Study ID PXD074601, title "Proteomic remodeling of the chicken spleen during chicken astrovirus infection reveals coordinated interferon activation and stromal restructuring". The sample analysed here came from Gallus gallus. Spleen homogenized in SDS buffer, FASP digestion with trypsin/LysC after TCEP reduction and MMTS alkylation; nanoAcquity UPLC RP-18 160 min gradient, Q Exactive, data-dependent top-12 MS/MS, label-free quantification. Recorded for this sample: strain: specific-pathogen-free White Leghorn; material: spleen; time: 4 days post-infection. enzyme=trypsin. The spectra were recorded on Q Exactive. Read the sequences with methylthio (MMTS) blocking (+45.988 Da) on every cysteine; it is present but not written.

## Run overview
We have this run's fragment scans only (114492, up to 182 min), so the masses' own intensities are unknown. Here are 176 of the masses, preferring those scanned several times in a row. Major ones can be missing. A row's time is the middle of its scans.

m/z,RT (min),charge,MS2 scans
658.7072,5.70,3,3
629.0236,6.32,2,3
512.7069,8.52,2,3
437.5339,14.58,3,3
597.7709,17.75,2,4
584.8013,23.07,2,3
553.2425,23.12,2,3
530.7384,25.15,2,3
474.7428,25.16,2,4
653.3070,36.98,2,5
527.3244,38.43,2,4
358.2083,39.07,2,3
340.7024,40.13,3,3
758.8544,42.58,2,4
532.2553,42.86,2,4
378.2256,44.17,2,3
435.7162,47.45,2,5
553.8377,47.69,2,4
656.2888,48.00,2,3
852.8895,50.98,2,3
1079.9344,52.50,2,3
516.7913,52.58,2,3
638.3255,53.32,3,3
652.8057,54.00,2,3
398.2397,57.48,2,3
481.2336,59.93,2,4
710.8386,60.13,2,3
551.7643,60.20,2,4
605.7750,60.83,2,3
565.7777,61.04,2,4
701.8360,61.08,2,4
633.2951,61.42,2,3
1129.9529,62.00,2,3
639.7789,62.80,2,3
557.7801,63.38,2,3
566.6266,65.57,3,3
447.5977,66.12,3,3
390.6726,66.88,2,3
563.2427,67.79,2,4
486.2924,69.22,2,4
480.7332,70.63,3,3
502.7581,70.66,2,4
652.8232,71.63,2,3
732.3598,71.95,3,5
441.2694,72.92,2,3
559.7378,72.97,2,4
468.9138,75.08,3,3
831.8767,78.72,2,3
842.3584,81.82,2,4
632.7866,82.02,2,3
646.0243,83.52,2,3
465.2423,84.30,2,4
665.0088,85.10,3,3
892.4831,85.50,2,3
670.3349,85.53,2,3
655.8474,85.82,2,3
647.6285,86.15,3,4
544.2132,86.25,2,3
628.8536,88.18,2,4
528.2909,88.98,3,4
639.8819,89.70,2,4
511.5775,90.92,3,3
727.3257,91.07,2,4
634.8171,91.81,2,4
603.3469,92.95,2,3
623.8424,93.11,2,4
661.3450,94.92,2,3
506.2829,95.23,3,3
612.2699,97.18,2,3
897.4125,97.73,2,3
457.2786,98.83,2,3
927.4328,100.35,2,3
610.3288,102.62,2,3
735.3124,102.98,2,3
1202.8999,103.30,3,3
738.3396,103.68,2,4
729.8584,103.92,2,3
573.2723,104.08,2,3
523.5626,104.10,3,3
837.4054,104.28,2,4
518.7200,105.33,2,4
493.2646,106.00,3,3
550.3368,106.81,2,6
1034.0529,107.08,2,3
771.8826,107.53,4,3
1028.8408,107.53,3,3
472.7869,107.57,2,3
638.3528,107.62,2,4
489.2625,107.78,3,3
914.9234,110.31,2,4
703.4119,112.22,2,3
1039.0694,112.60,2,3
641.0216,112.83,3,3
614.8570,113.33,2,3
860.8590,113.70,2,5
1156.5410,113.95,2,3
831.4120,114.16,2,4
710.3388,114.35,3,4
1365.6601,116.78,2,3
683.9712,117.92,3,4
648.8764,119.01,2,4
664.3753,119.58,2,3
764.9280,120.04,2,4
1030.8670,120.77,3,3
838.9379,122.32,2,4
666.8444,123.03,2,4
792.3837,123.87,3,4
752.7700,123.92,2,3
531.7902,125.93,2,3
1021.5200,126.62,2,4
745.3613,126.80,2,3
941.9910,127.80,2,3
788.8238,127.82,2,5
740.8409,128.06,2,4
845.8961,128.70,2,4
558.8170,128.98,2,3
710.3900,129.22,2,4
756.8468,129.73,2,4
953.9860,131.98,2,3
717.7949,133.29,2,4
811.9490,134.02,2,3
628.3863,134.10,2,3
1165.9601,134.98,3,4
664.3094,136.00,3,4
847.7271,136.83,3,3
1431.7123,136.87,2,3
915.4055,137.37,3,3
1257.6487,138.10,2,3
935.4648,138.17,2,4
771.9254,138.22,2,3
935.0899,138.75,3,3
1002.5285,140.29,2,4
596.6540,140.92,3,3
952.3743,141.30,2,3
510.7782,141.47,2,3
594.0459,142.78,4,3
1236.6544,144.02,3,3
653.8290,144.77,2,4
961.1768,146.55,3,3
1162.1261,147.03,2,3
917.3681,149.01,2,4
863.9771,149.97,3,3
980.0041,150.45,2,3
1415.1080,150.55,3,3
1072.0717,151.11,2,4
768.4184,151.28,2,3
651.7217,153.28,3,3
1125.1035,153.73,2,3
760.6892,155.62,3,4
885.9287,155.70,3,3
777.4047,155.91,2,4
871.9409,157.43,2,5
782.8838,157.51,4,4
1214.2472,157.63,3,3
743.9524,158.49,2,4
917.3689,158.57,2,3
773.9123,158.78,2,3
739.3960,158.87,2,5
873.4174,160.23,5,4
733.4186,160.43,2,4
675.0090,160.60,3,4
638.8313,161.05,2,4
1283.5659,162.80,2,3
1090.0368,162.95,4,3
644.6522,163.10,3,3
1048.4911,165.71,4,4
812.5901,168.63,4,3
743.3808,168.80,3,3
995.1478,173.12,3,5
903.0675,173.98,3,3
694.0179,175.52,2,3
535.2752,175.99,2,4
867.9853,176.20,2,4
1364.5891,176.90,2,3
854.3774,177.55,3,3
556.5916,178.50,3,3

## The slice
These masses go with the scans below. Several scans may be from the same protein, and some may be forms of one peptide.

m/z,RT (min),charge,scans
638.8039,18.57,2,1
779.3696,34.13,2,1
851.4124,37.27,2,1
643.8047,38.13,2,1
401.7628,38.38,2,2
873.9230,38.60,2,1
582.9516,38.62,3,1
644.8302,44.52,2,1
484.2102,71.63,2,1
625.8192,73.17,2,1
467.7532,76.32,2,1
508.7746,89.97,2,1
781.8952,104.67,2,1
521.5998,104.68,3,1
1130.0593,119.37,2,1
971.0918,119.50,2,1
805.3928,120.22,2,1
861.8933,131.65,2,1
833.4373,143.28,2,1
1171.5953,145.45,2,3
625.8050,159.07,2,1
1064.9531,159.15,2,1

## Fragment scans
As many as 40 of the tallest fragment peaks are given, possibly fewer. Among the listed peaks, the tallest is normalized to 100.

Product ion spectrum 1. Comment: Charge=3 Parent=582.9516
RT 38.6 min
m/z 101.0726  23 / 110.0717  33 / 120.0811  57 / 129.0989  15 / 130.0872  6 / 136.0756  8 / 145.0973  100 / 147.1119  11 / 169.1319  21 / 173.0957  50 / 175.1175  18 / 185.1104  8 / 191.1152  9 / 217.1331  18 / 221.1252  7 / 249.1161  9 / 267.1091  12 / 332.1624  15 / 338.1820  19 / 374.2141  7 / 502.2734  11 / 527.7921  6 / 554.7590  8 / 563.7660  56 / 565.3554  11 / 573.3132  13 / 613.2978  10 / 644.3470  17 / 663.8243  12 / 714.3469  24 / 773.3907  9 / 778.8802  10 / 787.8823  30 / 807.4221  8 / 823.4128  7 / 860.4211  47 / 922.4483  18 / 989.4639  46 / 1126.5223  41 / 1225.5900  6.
Proposed peptide: TAFTTVHESEAAQQAR (prob. 0.99)
Source protein: Apolipoprotein C-III (APOC3, A0A8V1A3Z4)
Ion assignments:
145.0973,a2
120.0811,immonium F
563.7660,y10(2+)
860.4211,y8
989.4639,y9
1126.5223,y10
110.0717,immonium H
787.8823,y14(2+)
714.3469,y13(2+)
338.1820,TVH internal
175.1175,y1
644.3470,y6
573.3132,y5
267.1091,HE internal
663.8243,y12(2+)
502.2734,y4
778.8802,y14-H2O(2+)
613.2978,y11(2+)
773.3907,y7
554.7590,y10-H2O(2+)
374.2141,y3
1225.5900,y11

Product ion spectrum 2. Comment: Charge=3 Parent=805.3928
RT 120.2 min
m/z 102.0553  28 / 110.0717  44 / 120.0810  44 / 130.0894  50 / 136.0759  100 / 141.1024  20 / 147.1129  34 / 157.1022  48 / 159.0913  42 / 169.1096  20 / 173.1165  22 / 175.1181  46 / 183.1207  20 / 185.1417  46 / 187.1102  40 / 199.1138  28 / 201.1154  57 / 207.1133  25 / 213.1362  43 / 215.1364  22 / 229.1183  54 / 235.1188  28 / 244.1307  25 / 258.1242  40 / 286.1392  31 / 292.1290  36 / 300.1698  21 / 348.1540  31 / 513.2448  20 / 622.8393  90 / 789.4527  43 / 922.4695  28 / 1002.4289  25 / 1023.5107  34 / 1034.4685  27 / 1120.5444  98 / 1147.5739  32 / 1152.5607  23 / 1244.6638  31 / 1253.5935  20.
Proposed peptide: unidentified

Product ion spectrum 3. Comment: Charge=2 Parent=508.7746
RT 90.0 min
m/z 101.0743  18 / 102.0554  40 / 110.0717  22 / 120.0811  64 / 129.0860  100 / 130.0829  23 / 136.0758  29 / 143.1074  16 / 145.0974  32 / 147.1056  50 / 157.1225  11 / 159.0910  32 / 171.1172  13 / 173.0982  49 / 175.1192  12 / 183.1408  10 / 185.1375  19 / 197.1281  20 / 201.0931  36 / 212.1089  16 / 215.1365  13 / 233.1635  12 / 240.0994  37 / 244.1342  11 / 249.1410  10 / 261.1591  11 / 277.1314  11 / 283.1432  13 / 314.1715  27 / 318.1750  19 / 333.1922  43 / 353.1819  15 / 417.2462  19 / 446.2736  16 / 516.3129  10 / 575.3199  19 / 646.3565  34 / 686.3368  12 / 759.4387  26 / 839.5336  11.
Proposed peptide: EQLAELWK (prob. 0.95)
Source protein: Apolipoprotein C-III (APOC3, A0A8V1A3Z4)
Ion assignments:
333.1922,y2
102.0554,a1
240.0994,b2-H2O
646.3565,y5
159.0910,immonium W
314.1715,LAE internal
759.4387,y6
575.3199,y4
446.2736,y3
353.1819,b3-H2O

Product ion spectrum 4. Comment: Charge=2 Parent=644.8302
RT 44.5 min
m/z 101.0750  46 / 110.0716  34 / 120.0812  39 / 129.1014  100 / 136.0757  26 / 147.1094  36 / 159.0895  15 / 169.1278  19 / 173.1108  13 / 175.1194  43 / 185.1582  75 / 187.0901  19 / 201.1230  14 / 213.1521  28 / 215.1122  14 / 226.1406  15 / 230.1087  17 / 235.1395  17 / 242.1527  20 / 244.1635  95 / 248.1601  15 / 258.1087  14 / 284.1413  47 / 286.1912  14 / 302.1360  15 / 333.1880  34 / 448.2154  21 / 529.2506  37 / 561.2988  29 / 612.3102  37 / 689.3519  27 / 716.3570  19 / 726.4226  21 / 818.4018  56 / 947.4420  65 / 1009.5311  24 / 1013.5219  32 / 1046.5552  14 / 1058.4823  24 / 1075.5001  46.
Proposed peptide: VLQEEQLDASR as its M+1 isotope (prob. 0.99)
Source protein: Acylamino-acid-releasing enzyme (APEH, A0A8V1A3L3)
Ion assignments:
947.4420,y8
818.4018,y7
1075.5001,y9
175.1194,y1
529.2506,y9-H2O(2+)
333.1880,y3
561.2988,y5
689.3519,y6
1058.4823,y9-NH3
448.2154,y4

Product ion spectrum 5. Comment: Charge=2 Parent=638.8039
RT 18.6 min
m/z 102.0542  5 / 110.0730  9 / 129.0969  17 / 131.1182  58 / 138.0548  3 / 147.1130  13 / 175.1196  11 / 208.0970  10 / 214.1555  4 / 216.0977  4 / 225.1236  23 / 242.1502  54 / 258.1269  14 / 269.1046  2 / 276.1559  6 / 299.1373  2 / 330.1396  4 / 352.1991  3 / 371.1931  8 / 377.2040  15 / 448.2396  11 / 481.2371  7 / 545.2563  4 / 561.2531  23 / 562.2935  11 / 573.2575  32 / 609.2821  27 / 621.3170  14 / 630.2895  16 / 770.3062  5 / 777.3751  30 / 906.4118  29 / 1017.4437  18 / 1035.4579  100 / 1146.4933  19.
Proposed peptide: LQEESQNATEK (prob. 0.99)
Source protein: Signal induced proliferation associated 1 like 1 (SIPA1L1, A0A8V0ZPU5)
Ion assignments:
1035.4579,y9
242.1502,b2
573.2575,y10-H2O(2+)
777.3751,y7
906.4118,y8
225.1236,b2-NH3
1146.4933,y10-NH3
1017.4437,y9-H2O
630.2895,parent-NH3(2+)
377.2040,y3
147.1130,y1
448.2396,y4
371.1931,b3
276.1559,y2
102.0542,immonium E
214.1555,a2
216.0977,SQ internal
545.2563,y5-NH3
330.1396,SQN internal

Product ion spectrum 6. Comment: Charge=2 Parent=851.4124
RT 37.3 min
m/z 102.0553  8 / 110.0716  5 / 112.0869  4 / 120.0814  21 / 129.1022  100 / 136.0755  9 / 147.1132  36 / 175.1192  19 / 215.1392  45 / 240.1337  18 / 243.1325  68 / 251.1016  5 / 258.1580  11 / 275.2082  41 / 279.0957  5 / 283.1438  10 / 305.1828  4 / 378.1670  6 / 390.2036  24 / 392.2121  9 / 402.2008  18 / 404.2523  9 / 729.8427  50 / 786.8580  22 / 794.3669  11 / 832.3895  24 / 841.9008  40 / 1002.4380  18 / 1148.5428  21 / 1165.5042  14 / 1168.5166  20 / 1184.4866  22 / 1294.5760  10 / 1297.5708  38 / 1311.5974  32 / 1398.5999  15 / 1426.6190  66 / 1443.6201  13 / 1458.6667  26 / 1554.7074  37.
Proposed peptide: LEFYSNREEEEKK as its M+1 isotope (prob. 0.99)
Source protein: Transmembrane 9 superfamily member (TM9SF4, F1NVX7)
Ion assignments:
129.1022,y1-H2O
243.1325,b2
1426.6190,b11
729.8427,y11(2+)
215.1392,a2
275.2082,y2
841.9008,parent-H2O(2+)
1297.5708,b10
1554.7074,b12
147.1132,y1
1311.5974,y10
1458.6667,y11
390.2036,b3
120.0814,immonium F
1148.5428,y9
1168.5166,b9
794.3669,y12(2+)
1294.5760,y10-NH3
136.0755,immonium Y
404.2523,y3
102.0553,immonium E
251.1016,YS internal
112.0869,immonium R-NH3

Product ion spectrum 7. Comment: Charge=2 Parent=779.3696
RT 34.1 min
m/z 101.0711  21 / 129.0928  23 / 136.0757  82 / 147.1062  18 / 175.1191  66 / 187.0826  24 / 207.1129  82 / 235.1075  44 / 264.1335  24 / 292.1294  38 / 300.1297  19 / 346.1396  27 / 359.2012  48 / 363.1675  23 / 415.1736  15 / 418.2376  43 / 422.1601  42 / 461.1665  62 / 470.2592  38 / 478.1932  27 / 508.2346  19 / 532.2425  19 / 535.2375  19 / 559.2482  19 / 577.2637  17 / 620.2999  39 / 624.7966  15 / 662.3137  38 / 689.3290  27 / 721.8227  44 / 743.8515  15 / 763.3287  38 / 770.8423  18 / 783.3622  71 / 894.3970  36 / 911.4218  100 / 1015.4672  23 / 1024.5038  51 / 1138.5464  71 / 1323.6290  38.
Proposed peptide: AYGQNIQYSDKDR (prob. 0.99)
Source protein: ATPase Na+/K+ transporting subunit beta 1 (ATP1B1, A0A8V0XKS4)
Ion assignments:
911.4218,y7
207.1129,a2
136.0757,immonium Y
1138.5464,y9
783.3622,y6
175.1191,y1
1024.5038,y8
235.1075,b2
418.2376,y3
620.2999,y5
662.3137,y11(2+)
1323.6290,y11
292.1294,b3
894.3970,y7-NH3
264.1335,a3
101.0711,immonium Q
300.1297,GQN internal
624.7966,y10-H2O(2+)
743.8515,y12(2+)

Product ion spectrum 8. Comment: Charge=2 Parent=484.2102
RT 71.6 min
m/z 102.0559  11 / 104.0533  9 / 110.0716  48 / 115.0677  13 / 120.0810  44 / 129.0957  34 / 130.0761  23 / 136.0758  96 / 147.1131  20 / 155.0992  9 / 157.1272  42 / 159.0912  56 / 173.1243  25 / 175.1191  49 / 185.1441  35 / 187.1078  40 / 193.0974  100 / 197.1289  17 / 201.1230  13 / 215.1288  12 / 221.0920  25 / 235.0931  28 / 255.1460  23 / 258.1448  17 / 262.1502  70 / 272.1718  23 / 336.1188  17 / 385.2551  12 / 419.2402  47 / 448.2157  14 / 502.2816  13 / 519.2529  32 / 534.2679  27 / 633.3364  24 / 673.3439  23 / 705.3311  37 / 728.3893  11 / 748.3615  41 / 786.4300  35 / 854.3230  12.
Proposed peptide: LCWAADSR (prob. 0.99)
Source protein: Acylamino-acid-releasing enzyme (APEH, A0A8V1A3L3)
Ion assignments:
262.1502,y2
159.0912,immonium W
175.1191,y1
705.3311,y6
519.2529,y5
235.0931,a2
448.2157,y4
854.3230,y7
Apparently also in the isolation window: GYDVDFPR (2+), giving b2 221.0920, y2 272.1718, b3 336.1188, y3 419.2402, y4 534.2679, y5 633.3364, y6 748.3615

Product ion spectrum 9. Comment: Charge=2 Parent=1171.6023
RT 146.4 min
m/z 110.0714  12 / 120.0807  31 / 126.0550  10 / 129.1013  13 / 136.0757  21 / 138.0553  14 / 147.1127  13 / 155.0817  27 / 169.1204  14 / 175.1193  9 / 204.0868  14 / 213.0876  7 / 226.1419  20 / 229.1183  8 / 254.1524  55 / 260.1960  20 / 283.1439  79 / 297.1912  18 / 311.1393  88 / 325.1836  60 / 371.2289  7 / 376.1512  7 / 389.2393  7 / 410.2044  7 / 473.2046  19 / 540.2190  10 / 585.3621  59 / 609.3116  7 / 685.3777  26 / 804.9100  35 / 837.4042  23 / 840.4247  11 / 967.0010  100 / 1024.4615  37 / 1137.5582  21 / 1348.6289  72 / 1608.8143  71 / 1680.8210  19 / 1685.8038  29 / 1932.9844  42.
Proposed peptide: FYVPGVAPINFHWNDPVEIK (prob. 0.90)
Source protein: Transmembrane 9 superfamily member (TM9SF4, F1NVX7)
Ion assignments:
967.0010,y17(2+)
311.1393,b2
283.1439,a2
1608.8143,y13
325.1836,PIN internal
585.3621,y5
1932.9844,y17
804.9100,y13(2+)
120.0807,immonium F
155.0817,PG internal
136.0757,immonium Y
1137.5582,y9
260.1960,y2
147.1127,y1
129.1013,y1-H2O
110.0714,immonium H
840.4247,y14(2+)
229.1183,VE internal
371.2289,y3-H2O
389.2393,y3
609.3116,PINFH internal
410.2044,b3
213.0876,DP internal

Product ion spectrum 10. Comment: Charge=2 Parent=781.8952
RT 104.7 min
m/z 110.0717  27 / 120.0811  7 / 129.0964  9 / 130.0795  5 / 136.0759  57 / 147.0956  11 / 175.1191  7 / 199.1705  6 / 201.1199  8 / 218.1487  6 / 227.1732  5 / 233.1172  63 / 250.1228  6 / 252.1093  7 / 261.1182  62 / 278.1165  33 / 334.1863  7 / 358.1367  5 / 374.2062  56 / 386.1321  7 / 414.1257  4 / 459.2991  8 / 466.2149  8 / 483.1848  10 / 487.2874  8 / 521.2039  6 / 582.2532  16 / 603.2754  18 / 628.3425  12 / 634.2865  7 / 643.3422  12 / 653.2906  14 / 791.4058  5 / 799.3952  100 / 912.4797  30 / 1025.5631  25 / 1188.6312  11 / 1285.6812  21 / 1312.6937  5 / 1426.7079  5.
Proposed peptide: YNPYLIPVHCVAK (prob. 0.99)
Source protein: ATPase Na+/K+ transporting subunit beta 1 (ATP1B1, A0A8V0XKS4)
Ion assignments:
799.3952,y7
136.0759,immonium Y
374.2062,PYL internal
278.1165,b2
912.4797,y8
110.0717,immonium H
1025.5631,y9
1285.6812,y11
603.2754,y5
582.2532,PVHCV internal
653.2906,PVHCVA internal
643.3422,y11(2+)
1188.6312,y10
483.1848,PVHC internal
466.2149,y4
386.1321,VHC internal
634.2865,b5-NH3
334.1863,PVH internal
521.2039,b4-NH3
218.1487,y2
358.1367,b3-NH3
227.1732,LI internal

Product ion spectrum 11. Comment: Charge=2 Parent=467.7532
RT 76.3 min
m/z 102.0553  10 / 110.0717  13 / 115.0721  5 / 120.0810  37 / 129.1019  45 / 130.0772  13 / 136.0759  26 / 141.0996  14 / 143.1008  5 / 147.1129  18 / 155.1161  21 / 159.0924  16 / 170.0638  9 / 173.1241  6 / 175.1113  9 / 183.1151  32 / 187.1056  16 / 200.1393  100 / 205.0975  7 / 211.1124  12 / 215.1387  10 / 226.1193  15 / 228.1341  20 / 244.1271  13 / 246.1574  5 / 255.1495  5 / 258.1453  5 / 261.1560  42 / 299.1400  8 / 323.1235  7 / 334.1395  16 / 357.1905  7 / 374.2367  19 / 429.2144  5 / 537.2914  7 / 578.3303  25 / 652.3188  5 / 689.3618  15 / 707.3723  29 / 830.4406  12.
Proposed peptide: NLEGFLNK (prob. 0.85)
Source protein: ATPase Na+/K+ transporting subunit beta 1 (ATP1B1, A0A8V0XKS4)
Ion assignments:
200.1393,a2
129.1019,y1-H2O
261.1560,y2
120.0810,immonium F
707.3723,y6
578.3303,y5
228.1341,b2
374.2367,y3
147.1129,y1
334.1395,EGF internal
689.3618,y6-H2O
244.1271,y2-NH3
102.0553,immonium E
205.0975,GF internal

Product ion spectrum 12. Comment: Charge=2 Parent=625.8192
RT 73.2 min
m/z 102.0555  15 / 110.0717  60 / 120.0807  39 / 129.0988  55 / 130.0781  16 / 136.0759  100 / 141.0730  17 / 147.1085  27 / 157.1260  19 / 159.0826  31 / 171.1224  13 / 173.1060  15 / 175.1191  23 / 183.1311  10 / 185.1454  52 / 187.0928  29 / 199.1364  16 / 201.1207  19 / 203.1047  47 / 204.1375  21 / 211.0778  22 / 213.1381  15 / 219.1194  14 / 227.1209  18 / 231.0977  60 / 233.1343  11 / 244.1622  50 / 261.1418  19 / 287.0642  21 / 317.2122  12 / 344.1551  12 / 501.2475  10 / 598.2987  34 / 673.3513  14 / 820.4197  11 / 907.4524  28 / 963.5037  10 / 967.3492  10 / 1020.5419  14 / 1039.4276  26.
Proposed peptide: TEISFTVNDPK (prob. 0.85)
Source protein: ATPase Na+/K+ transporting subunit beta 1 (ATP1B1, A0A8V0XKS4)
Ion assignments:
231.0977,b2
244.1622,y2
203.1047,a2
120.0807,immonium F
907.4524,y8
102.0555,immonium E
1020.5419,y9
673.3513,y6
820.4197,y7

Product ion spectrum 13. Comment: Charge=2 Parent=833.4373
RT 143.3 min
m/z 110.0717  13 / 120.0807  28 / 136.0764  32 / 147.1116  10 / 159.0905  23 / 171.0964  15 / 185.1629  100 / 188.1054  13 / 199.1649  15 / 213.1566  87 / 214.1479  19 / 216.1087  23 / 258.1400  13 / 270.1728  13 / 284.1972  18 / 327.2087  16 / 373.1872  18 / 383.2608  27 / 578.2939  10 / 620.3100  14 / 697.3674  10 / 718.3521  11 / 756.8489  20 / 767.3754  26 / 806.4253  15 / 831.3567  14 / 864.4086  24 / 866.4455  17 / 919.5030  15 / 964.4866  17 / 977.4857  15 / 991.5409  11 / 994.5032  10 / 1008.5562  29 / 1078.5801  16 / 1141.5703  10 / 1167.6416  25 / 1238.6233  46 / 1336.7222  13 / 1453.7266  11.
Proposed peptide: IVNTPFQVFMNVEK (prob. 0.99)
Source protein: Transmembrane 9 superfamily member (TM9SF4, F1NVX7)
Ion assignments:
185.1629,a2
213.1566,b2
1238.6233,y10
120.0807,immonium F
767.3754,y6
373.1872,PFQ internal
866.4455,y7
327.2087,b3
977.4857,y8-NH3
620.3100,y5
258.1400,y2-H2O
1453.7266,y12
718.3521,y12-H2O(2+)
1141.5703,y9
994.5032,y8
147.1116,y1

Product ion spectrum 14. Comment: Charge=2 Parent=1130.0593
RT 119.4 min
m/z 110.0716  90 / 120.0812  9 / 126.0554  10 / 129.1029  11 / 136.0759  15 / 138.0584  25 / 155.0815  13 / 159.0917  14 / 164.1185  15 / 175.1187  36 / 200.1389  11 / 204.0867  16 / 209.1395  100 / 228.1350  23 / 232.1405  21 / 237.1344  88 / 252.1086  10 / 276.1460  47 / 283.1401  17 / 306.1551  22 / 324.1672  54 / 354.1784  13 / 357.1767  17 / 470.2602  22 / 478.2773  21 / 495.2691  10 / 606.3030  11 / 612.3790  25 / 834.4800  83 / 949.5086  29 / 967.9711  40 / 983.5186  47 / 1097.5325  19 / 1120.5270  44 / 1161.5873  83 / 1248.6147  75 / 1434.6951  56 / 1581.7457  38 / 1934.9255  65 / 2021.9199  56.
Proposed peptide: HVSPGQAFWSPDDTGVVFVGR as its M+1 isotope (prob. 0.99)
Source protein: Acylamino-acid-releasing enzyme (APEH, A0A8V1A3L3)
Ion assignments:
209.1395,a2
110.0716,immonium H
237.1344,b2
1161.5873,y11
834.4800,y8
1248.6147,y12
1934.9255,y18
1434.6951,y13
324.1672,b3
967.9711,y18(2+)
1581.7457,y14
175.1187,y1
949.5086,y9
306.1551,b3-H2O
478.2773,y4
232.1405,y2
283.1401,PGQ internal
159.0917,immonium W
155.0815,PG internal
354.1784,PGQA internal
606.3030,b6
120.0812,immonium F

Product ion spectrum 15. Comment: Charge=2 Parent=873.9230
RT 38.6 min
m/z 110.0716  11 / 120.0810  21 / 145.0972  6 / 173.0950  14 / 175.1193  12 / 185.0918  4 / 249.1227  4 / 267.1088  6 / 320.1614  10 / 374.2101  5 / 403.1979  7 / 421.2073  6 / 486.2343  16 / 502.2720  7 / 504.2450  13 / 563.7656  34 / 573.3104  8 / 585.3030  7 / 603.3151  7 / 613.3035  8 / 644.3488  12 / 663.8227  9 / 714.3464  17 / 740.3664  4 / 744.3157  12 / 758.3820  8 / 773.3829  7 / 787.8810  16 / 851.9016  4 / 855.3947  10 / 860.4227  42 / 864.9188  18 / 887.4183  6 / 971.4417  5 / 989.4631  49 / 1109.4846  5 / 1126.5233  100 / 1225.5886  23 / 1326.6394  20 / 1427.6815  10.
Same neutral mass as scan 1, at another charge and at about the same time. Recurring here: that scan's y9, y10, y10(2+), y11, y11(2+), y12(2+), y13(2+) and y14(2+).
Proposed peptide: TAFTTVHESEAAQQAR (prob. 0.99)
Source protein: Apolipoprotein C-III (APOC3, A0A8V1A3Z4)
Ion assignments:
1126.5233,y10
989.4631,y9
860.4227,y8
563.7656,y10(2+)
1225.5886,y11
120.0810,immonium F
1326.6394,y12
864.9188,parent-H2O(2+)
714.3464,y13(2+)
787.8810,y14(2+)
486.2343,y9-H2O(2+)
173.0950,b2
504.2450,b5-H2O
644.3488,y6
175.1193,y1
110.0716,immonium H
320.1614,b3
1427.6815,y13
663.8227,y12(2+)
758.3820,b7
573.3104,y5
613.3035,y11(2+)
403.1979,b4-H2O
773.3829,y7
502.2720,y4
603.3151,b6-H2O
145.0972,a2
887.4183,b8
421.2073,b4
267.1088,HE internal
1109.4846,y10-NH3
374.2101,y3
249.1227,FT internal
740.3664,b7-H2O

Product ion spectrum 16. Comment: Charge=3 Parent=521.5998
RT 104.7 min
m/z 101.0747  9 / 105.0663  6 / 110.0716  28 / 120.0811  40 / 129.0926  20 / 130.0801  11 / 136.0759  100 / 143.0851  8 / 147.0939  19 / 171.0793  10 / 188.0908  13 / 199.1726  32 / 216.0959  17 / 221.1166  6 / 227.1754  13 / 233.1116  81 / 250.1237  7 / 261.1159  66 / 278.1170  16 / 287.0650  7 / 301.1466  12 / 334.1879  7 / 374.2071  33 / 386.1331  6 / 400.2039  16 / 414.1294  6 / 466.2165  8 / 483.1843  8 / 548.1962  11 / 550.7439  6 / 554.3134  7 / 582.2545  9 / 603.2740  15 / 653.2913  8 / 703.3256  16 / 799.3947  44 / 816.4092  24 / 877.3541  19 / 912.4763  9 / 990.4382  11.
Same neutral mass as scan 10, at another charge and at about the same time. The peaks in common include that scan's b2, y4, y5, y7 and y8.
Proposed peptide: YNPYLIPVHCVAK (prob. 0.90)
Source protein: ATPase Na+/K+ transporting subunit beta 1 (ATP1B1, A0A8V0XKS4)
Ion assignments:
136.0759,immonium Y
799.3947,y7
374.2071,PYL internal
110.0716,immonium H
278.1170,b2
400.2039,y7(2+)
603.2740,y5
912.4763,y8
582.2545,PVHCV internal
653.2913,PVHCVA internal
466.2165,y4
483.1843,PVHC internal
334.1879,PVH internal
386.1331,VHC internal

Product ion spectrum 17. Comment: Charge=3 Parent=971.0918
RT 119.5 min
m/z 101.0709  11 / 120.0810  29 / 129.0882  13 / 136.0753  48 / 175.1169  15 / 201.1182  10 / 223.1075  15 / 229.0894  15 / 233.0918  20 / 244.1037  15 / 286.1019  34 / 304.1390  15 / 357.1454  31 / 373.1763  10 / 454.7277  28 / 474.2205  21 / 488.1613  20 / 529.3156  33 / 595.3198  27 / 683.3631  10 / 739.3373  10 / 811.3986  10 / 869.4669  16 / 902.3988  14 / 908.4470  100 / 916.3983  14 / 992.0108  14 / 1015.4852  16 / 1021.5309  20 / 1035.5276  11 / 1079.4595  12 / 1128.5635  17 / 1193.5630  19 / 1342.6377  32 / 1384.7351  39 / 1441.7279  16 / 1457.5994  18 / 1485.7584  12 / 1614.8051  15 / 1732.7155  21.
Proposed peptide: YSAGEQTDNIVFQDCGDIPTDYKER as its M+1 isotope (prob. 0.90)
Source protein: ATPase Na+/K+ transporting subunit beta 1 (ATP1B1, A0A8V0XKS4)
Ion assignments:
908.4470,y7
136.0753,immonium Y
120.0810,immonium F
454.7277,y7(2+)
595.3198,y4
1732.7155,y14
1021.5309,y8
233.0918,b2-H2O
1193.5630,y10
1457.5994,y12
223.1075,a2
175.1169,y1
916.3983,y15(2+)
1079.4595,b10
101.0709,immonium Q
811.3986,y6

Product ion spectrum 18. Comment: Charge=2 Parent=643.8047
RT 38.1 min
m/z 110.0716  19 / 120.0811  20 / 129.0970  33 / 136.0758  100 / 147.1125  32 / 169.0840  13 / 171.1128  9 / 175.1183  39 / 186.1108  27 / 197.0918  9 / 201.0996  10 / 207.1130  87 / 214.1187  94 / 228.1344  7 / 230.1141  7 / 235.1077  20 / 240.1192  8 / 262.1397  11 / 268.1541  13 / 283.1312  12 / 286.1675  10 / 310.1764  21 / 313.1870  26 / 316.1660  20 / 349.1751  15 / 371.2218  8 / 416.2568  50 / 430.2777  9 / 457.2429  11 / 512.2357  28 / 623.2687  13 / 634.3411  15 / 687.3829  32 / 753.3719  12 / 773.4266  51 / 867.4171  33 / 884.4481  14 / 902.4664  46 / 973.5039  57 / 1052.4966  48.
Compared with scan 7, this peptide measures about 271.13 Da lighter. The peaks in common include scan 7's b2. Moved by the same mass: scan 7's y3 to 147.1125 (y1 here), y5 to 349.1751 (y3 here), y6 to 512.2357 (y4 here), y8 to 753.3719 (y6 here), y9 to 867.4171 (y7 here).
Proposed peptide: AYGQNIQYSDK (prob. 0.99)
Source protein: ATPase Na+/K+ transporting subunit beta 1 (ATP1B1, A0A8V0XKS4)
Ion assignments:
136.0758,immonium Y
207.1130,a2
1052.4966,y9
867.4171,y7
147.1125,y1
512.2357,y4
235.1077,b2
349.1751,y3
623.2687,y5-NH3
753.3719,y6
262.1397,y2

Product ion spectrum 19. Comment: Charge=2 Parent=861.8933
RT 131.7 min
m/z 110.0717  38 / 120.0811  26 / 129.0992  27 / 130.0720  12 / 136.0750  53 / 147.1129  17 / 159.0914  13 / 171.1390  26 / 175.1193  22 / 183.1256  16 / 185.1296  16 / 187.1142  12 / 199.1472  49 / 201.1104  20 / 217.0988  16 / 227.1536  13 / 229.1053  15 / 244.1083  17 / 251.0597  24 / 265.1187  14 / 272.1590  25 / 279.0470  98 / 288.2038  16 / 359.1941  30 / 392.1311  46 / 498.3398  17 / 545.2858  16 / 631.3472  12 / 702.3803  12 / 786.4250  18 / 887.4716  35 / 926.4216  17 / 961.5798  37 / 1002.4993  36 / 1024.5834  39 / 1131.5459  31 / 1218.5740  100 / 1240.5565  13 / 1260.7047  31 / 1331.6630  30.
Proposed peptide: CELLSEDTGALWSPR (prob. 0.99)
Source protein: Acylamino-acid-releasing enzyme (APEH, A0A8V1A3L3)
Ion assignments:
1218.5740,y11
279.0470,b2
392.1311,b3
1002.4993,y9
887.4716,y8
1131.5459,y10
1331.6630,y12
175.1193,y1
786.4250,y7
185.1296,AL internal
545.2858,y4
159.0914,immonium W

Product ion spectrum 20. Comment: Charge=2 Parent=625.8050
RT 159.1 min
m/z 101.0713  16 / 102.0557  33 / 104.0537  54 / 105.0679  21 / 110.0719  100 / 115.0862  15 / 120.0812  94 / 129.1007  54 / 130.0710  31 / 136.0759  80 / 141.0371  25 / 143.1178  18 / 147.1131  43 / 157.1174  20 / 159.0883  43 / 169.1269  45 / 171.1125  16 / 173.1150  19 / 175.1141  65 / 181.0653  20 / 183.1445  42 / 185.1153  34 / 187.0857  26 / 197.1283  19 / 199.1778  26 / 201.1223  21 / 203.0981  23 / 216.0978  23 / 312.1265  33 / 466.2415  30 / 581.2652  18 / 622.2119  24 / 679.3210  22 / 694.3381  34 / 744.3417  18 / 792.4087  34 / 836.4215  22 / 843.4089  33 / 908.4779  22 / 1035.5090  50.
Proposed peptide: SQGWLCELLR (prob. 0.90)
Source protein: DNA-binding protein SATB (SATB1, A0A1D5PV61)
Ion assignments:
1035.5090,y8
792.4087,y6
102.0557,immonium E
216.0978,b2
679.3210,y5
101.0713,immonium Q

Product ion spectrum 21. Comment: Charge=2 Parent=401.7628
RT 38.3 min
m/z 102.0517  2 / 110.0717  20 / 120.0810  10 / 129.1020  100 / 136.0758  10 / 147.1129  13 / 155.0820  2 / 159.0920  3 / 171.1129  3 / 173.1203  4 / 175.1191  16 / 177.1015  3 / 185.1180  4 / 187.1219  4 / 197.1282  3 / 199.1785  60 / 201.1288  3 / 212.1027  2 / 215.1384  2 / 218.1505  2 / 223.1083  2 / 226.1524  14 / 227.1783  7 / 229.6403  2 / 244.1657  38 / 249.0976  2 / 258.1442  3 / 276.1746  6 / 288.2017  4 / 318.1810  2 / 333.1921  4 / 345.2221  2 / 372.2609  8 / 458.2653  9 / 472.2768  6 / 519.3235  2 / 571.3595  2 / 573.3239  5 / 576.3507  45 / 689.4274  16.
Proposed peptide: IIGFKPK (prob. 0.99)
Source protein: ATPase Na+/K+ transporting subunit beta 1 (ATP1B1, A0A8V0XKS4)
Ion assignments:
129.1020,y1-H2O
199.1785,a2
576.3507,y5
244.1657,y2
147.1129,y1
120.0810,immonium F
372.2609,y3
227.1783,b2
333.1921,GFK internal
171.1129,IG internal
318.1810,IGF internal
345.2221,y6(2+)
519.3235,y4

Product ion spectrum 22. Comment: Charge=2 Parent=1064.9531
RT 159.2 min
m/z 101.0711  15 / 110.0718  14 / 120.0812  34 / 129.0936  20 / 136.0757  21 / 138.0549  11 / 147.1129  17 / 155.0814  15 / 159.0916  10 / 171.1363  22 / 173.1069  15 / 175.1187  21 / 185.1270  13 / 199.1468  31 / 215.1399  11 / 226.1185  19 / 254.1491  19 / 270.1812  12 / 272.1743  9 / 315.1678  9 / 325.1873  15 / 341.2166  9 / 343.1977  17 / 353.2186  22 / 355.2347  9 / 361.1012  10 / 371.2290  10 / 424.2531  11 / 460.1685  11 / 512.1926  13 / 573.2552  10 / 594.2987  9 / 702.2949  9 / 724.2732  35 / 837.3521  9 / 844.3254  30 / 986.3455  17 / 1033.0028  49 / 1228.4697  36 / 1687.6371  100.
Proposed peptide: VVATAPGCGVIECIPDCTSR (prob. 0.99)
Source protein: Phosphatidylinositol 4-kinase alpha (PI4KA, A0A8V0ZYM1)
Ion assignments:
1687.6371,y15
1228.4697,y10
724.2732,y6
199.1468,b2
844.3254,y15(2+)
353.2186,b4-H2O
175.1187,y1
226.1185,APG internal
343.1977,VATA internal
986.3455,y8
155.0814,PG internal
512.1926,y4
270.1812,b3
460.1685,PGCGV internal
424.2531,b5-H2O
371.2290,b4
361.1012,PGCG internal
837.3521,y7

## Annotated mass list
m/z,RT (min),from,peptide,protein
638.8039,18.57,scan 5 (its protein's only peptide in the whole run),LQEESQNATEK,SIPA1L1 (rests on one peptide)
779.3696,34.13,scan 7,AYGQNIQYSDKDR,ATP1B1
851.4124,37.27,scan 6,LEFYSNREEEEKK as its M+1 isotope,TM9SF4
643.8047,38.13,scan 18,AYGQNIQYSDK,ATP1B1
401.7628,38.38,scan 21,IIGFKPK,ATP1B1
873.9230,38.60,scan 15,TAFTTVHESEAAQQAR,APOC3
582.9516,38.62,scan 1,TAFTTVHESEAAQQAR,APOC3
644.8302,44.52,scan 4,VLQEEQLDASR as its M+1 isotope,APEH
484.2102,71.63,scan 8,LCWAADSR,APEH
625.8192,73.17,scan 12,TEISFTVNDPK,ATP1B1
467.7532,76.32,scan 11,NLEGFLNK,ATP1B1
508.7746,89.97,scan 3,EQLAELWK,APOC3
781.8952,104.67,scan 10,YNPYLIPVHCVAK,ATP1B1
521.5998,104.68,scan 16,YNPYLIPVHCVAK,ATP1B1
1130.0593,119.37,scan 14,HVSPGQAFWSPDDTGVVFVGR as its M+1 isotope,APEH
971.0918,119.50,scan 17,YSAGEQTDNIVFQDCGDIPTDYKER as its M+1 isotope,ATP1B1
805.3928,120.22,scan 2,unlabelled,-
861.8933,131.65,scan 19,CELLSEDTGALWSPR,APEH
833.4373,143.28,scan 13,IVNTPFQVFMNVEK,TM9SF4
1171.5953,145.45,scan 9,FYVPGVAPINFHWNDPVEIK,TM9SF4
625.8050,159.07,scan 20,SQGWLCELLR,SATB1
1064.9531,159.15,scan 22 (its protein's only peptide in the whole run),VVATAPGCGVIECIPDCTSR,PI4KA (rests on one peptide)

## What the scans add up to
- Scans 1, 3 and 15: 2 peptides of Apolipoprotein C-III (APOC3, A0A8V1A3Z4). These scans cover residues 88-103 and 122-129 of its 134 residues.
- Scans 4, 8, 14 and 19: 4 peptides of Acylamino-acid-releasing enzyme (APEH, A0A8V1A3L3). These scans cover residues 245-265, 294-308, 377-384 and 580-590 of its 742 residues.
- Scans 6, 9 and 13: 3 peptides of Transmembrane 9 superfamily member (TM9SF4, F1NVX7). These scans cover residues 50-69, 111-124 and 170-182 of its 668 residues.
- Scans 7, 10, 11, 12, 16, 17, 18 and 21: 7 peptides of ATPase Na+/K+ transporting subunit beta 1 (ATP1B1, A0A8V0XKS4). These scans cover residues 224-234, 242-274, 321-327, 342-354 and 416-428 of its 442 residues.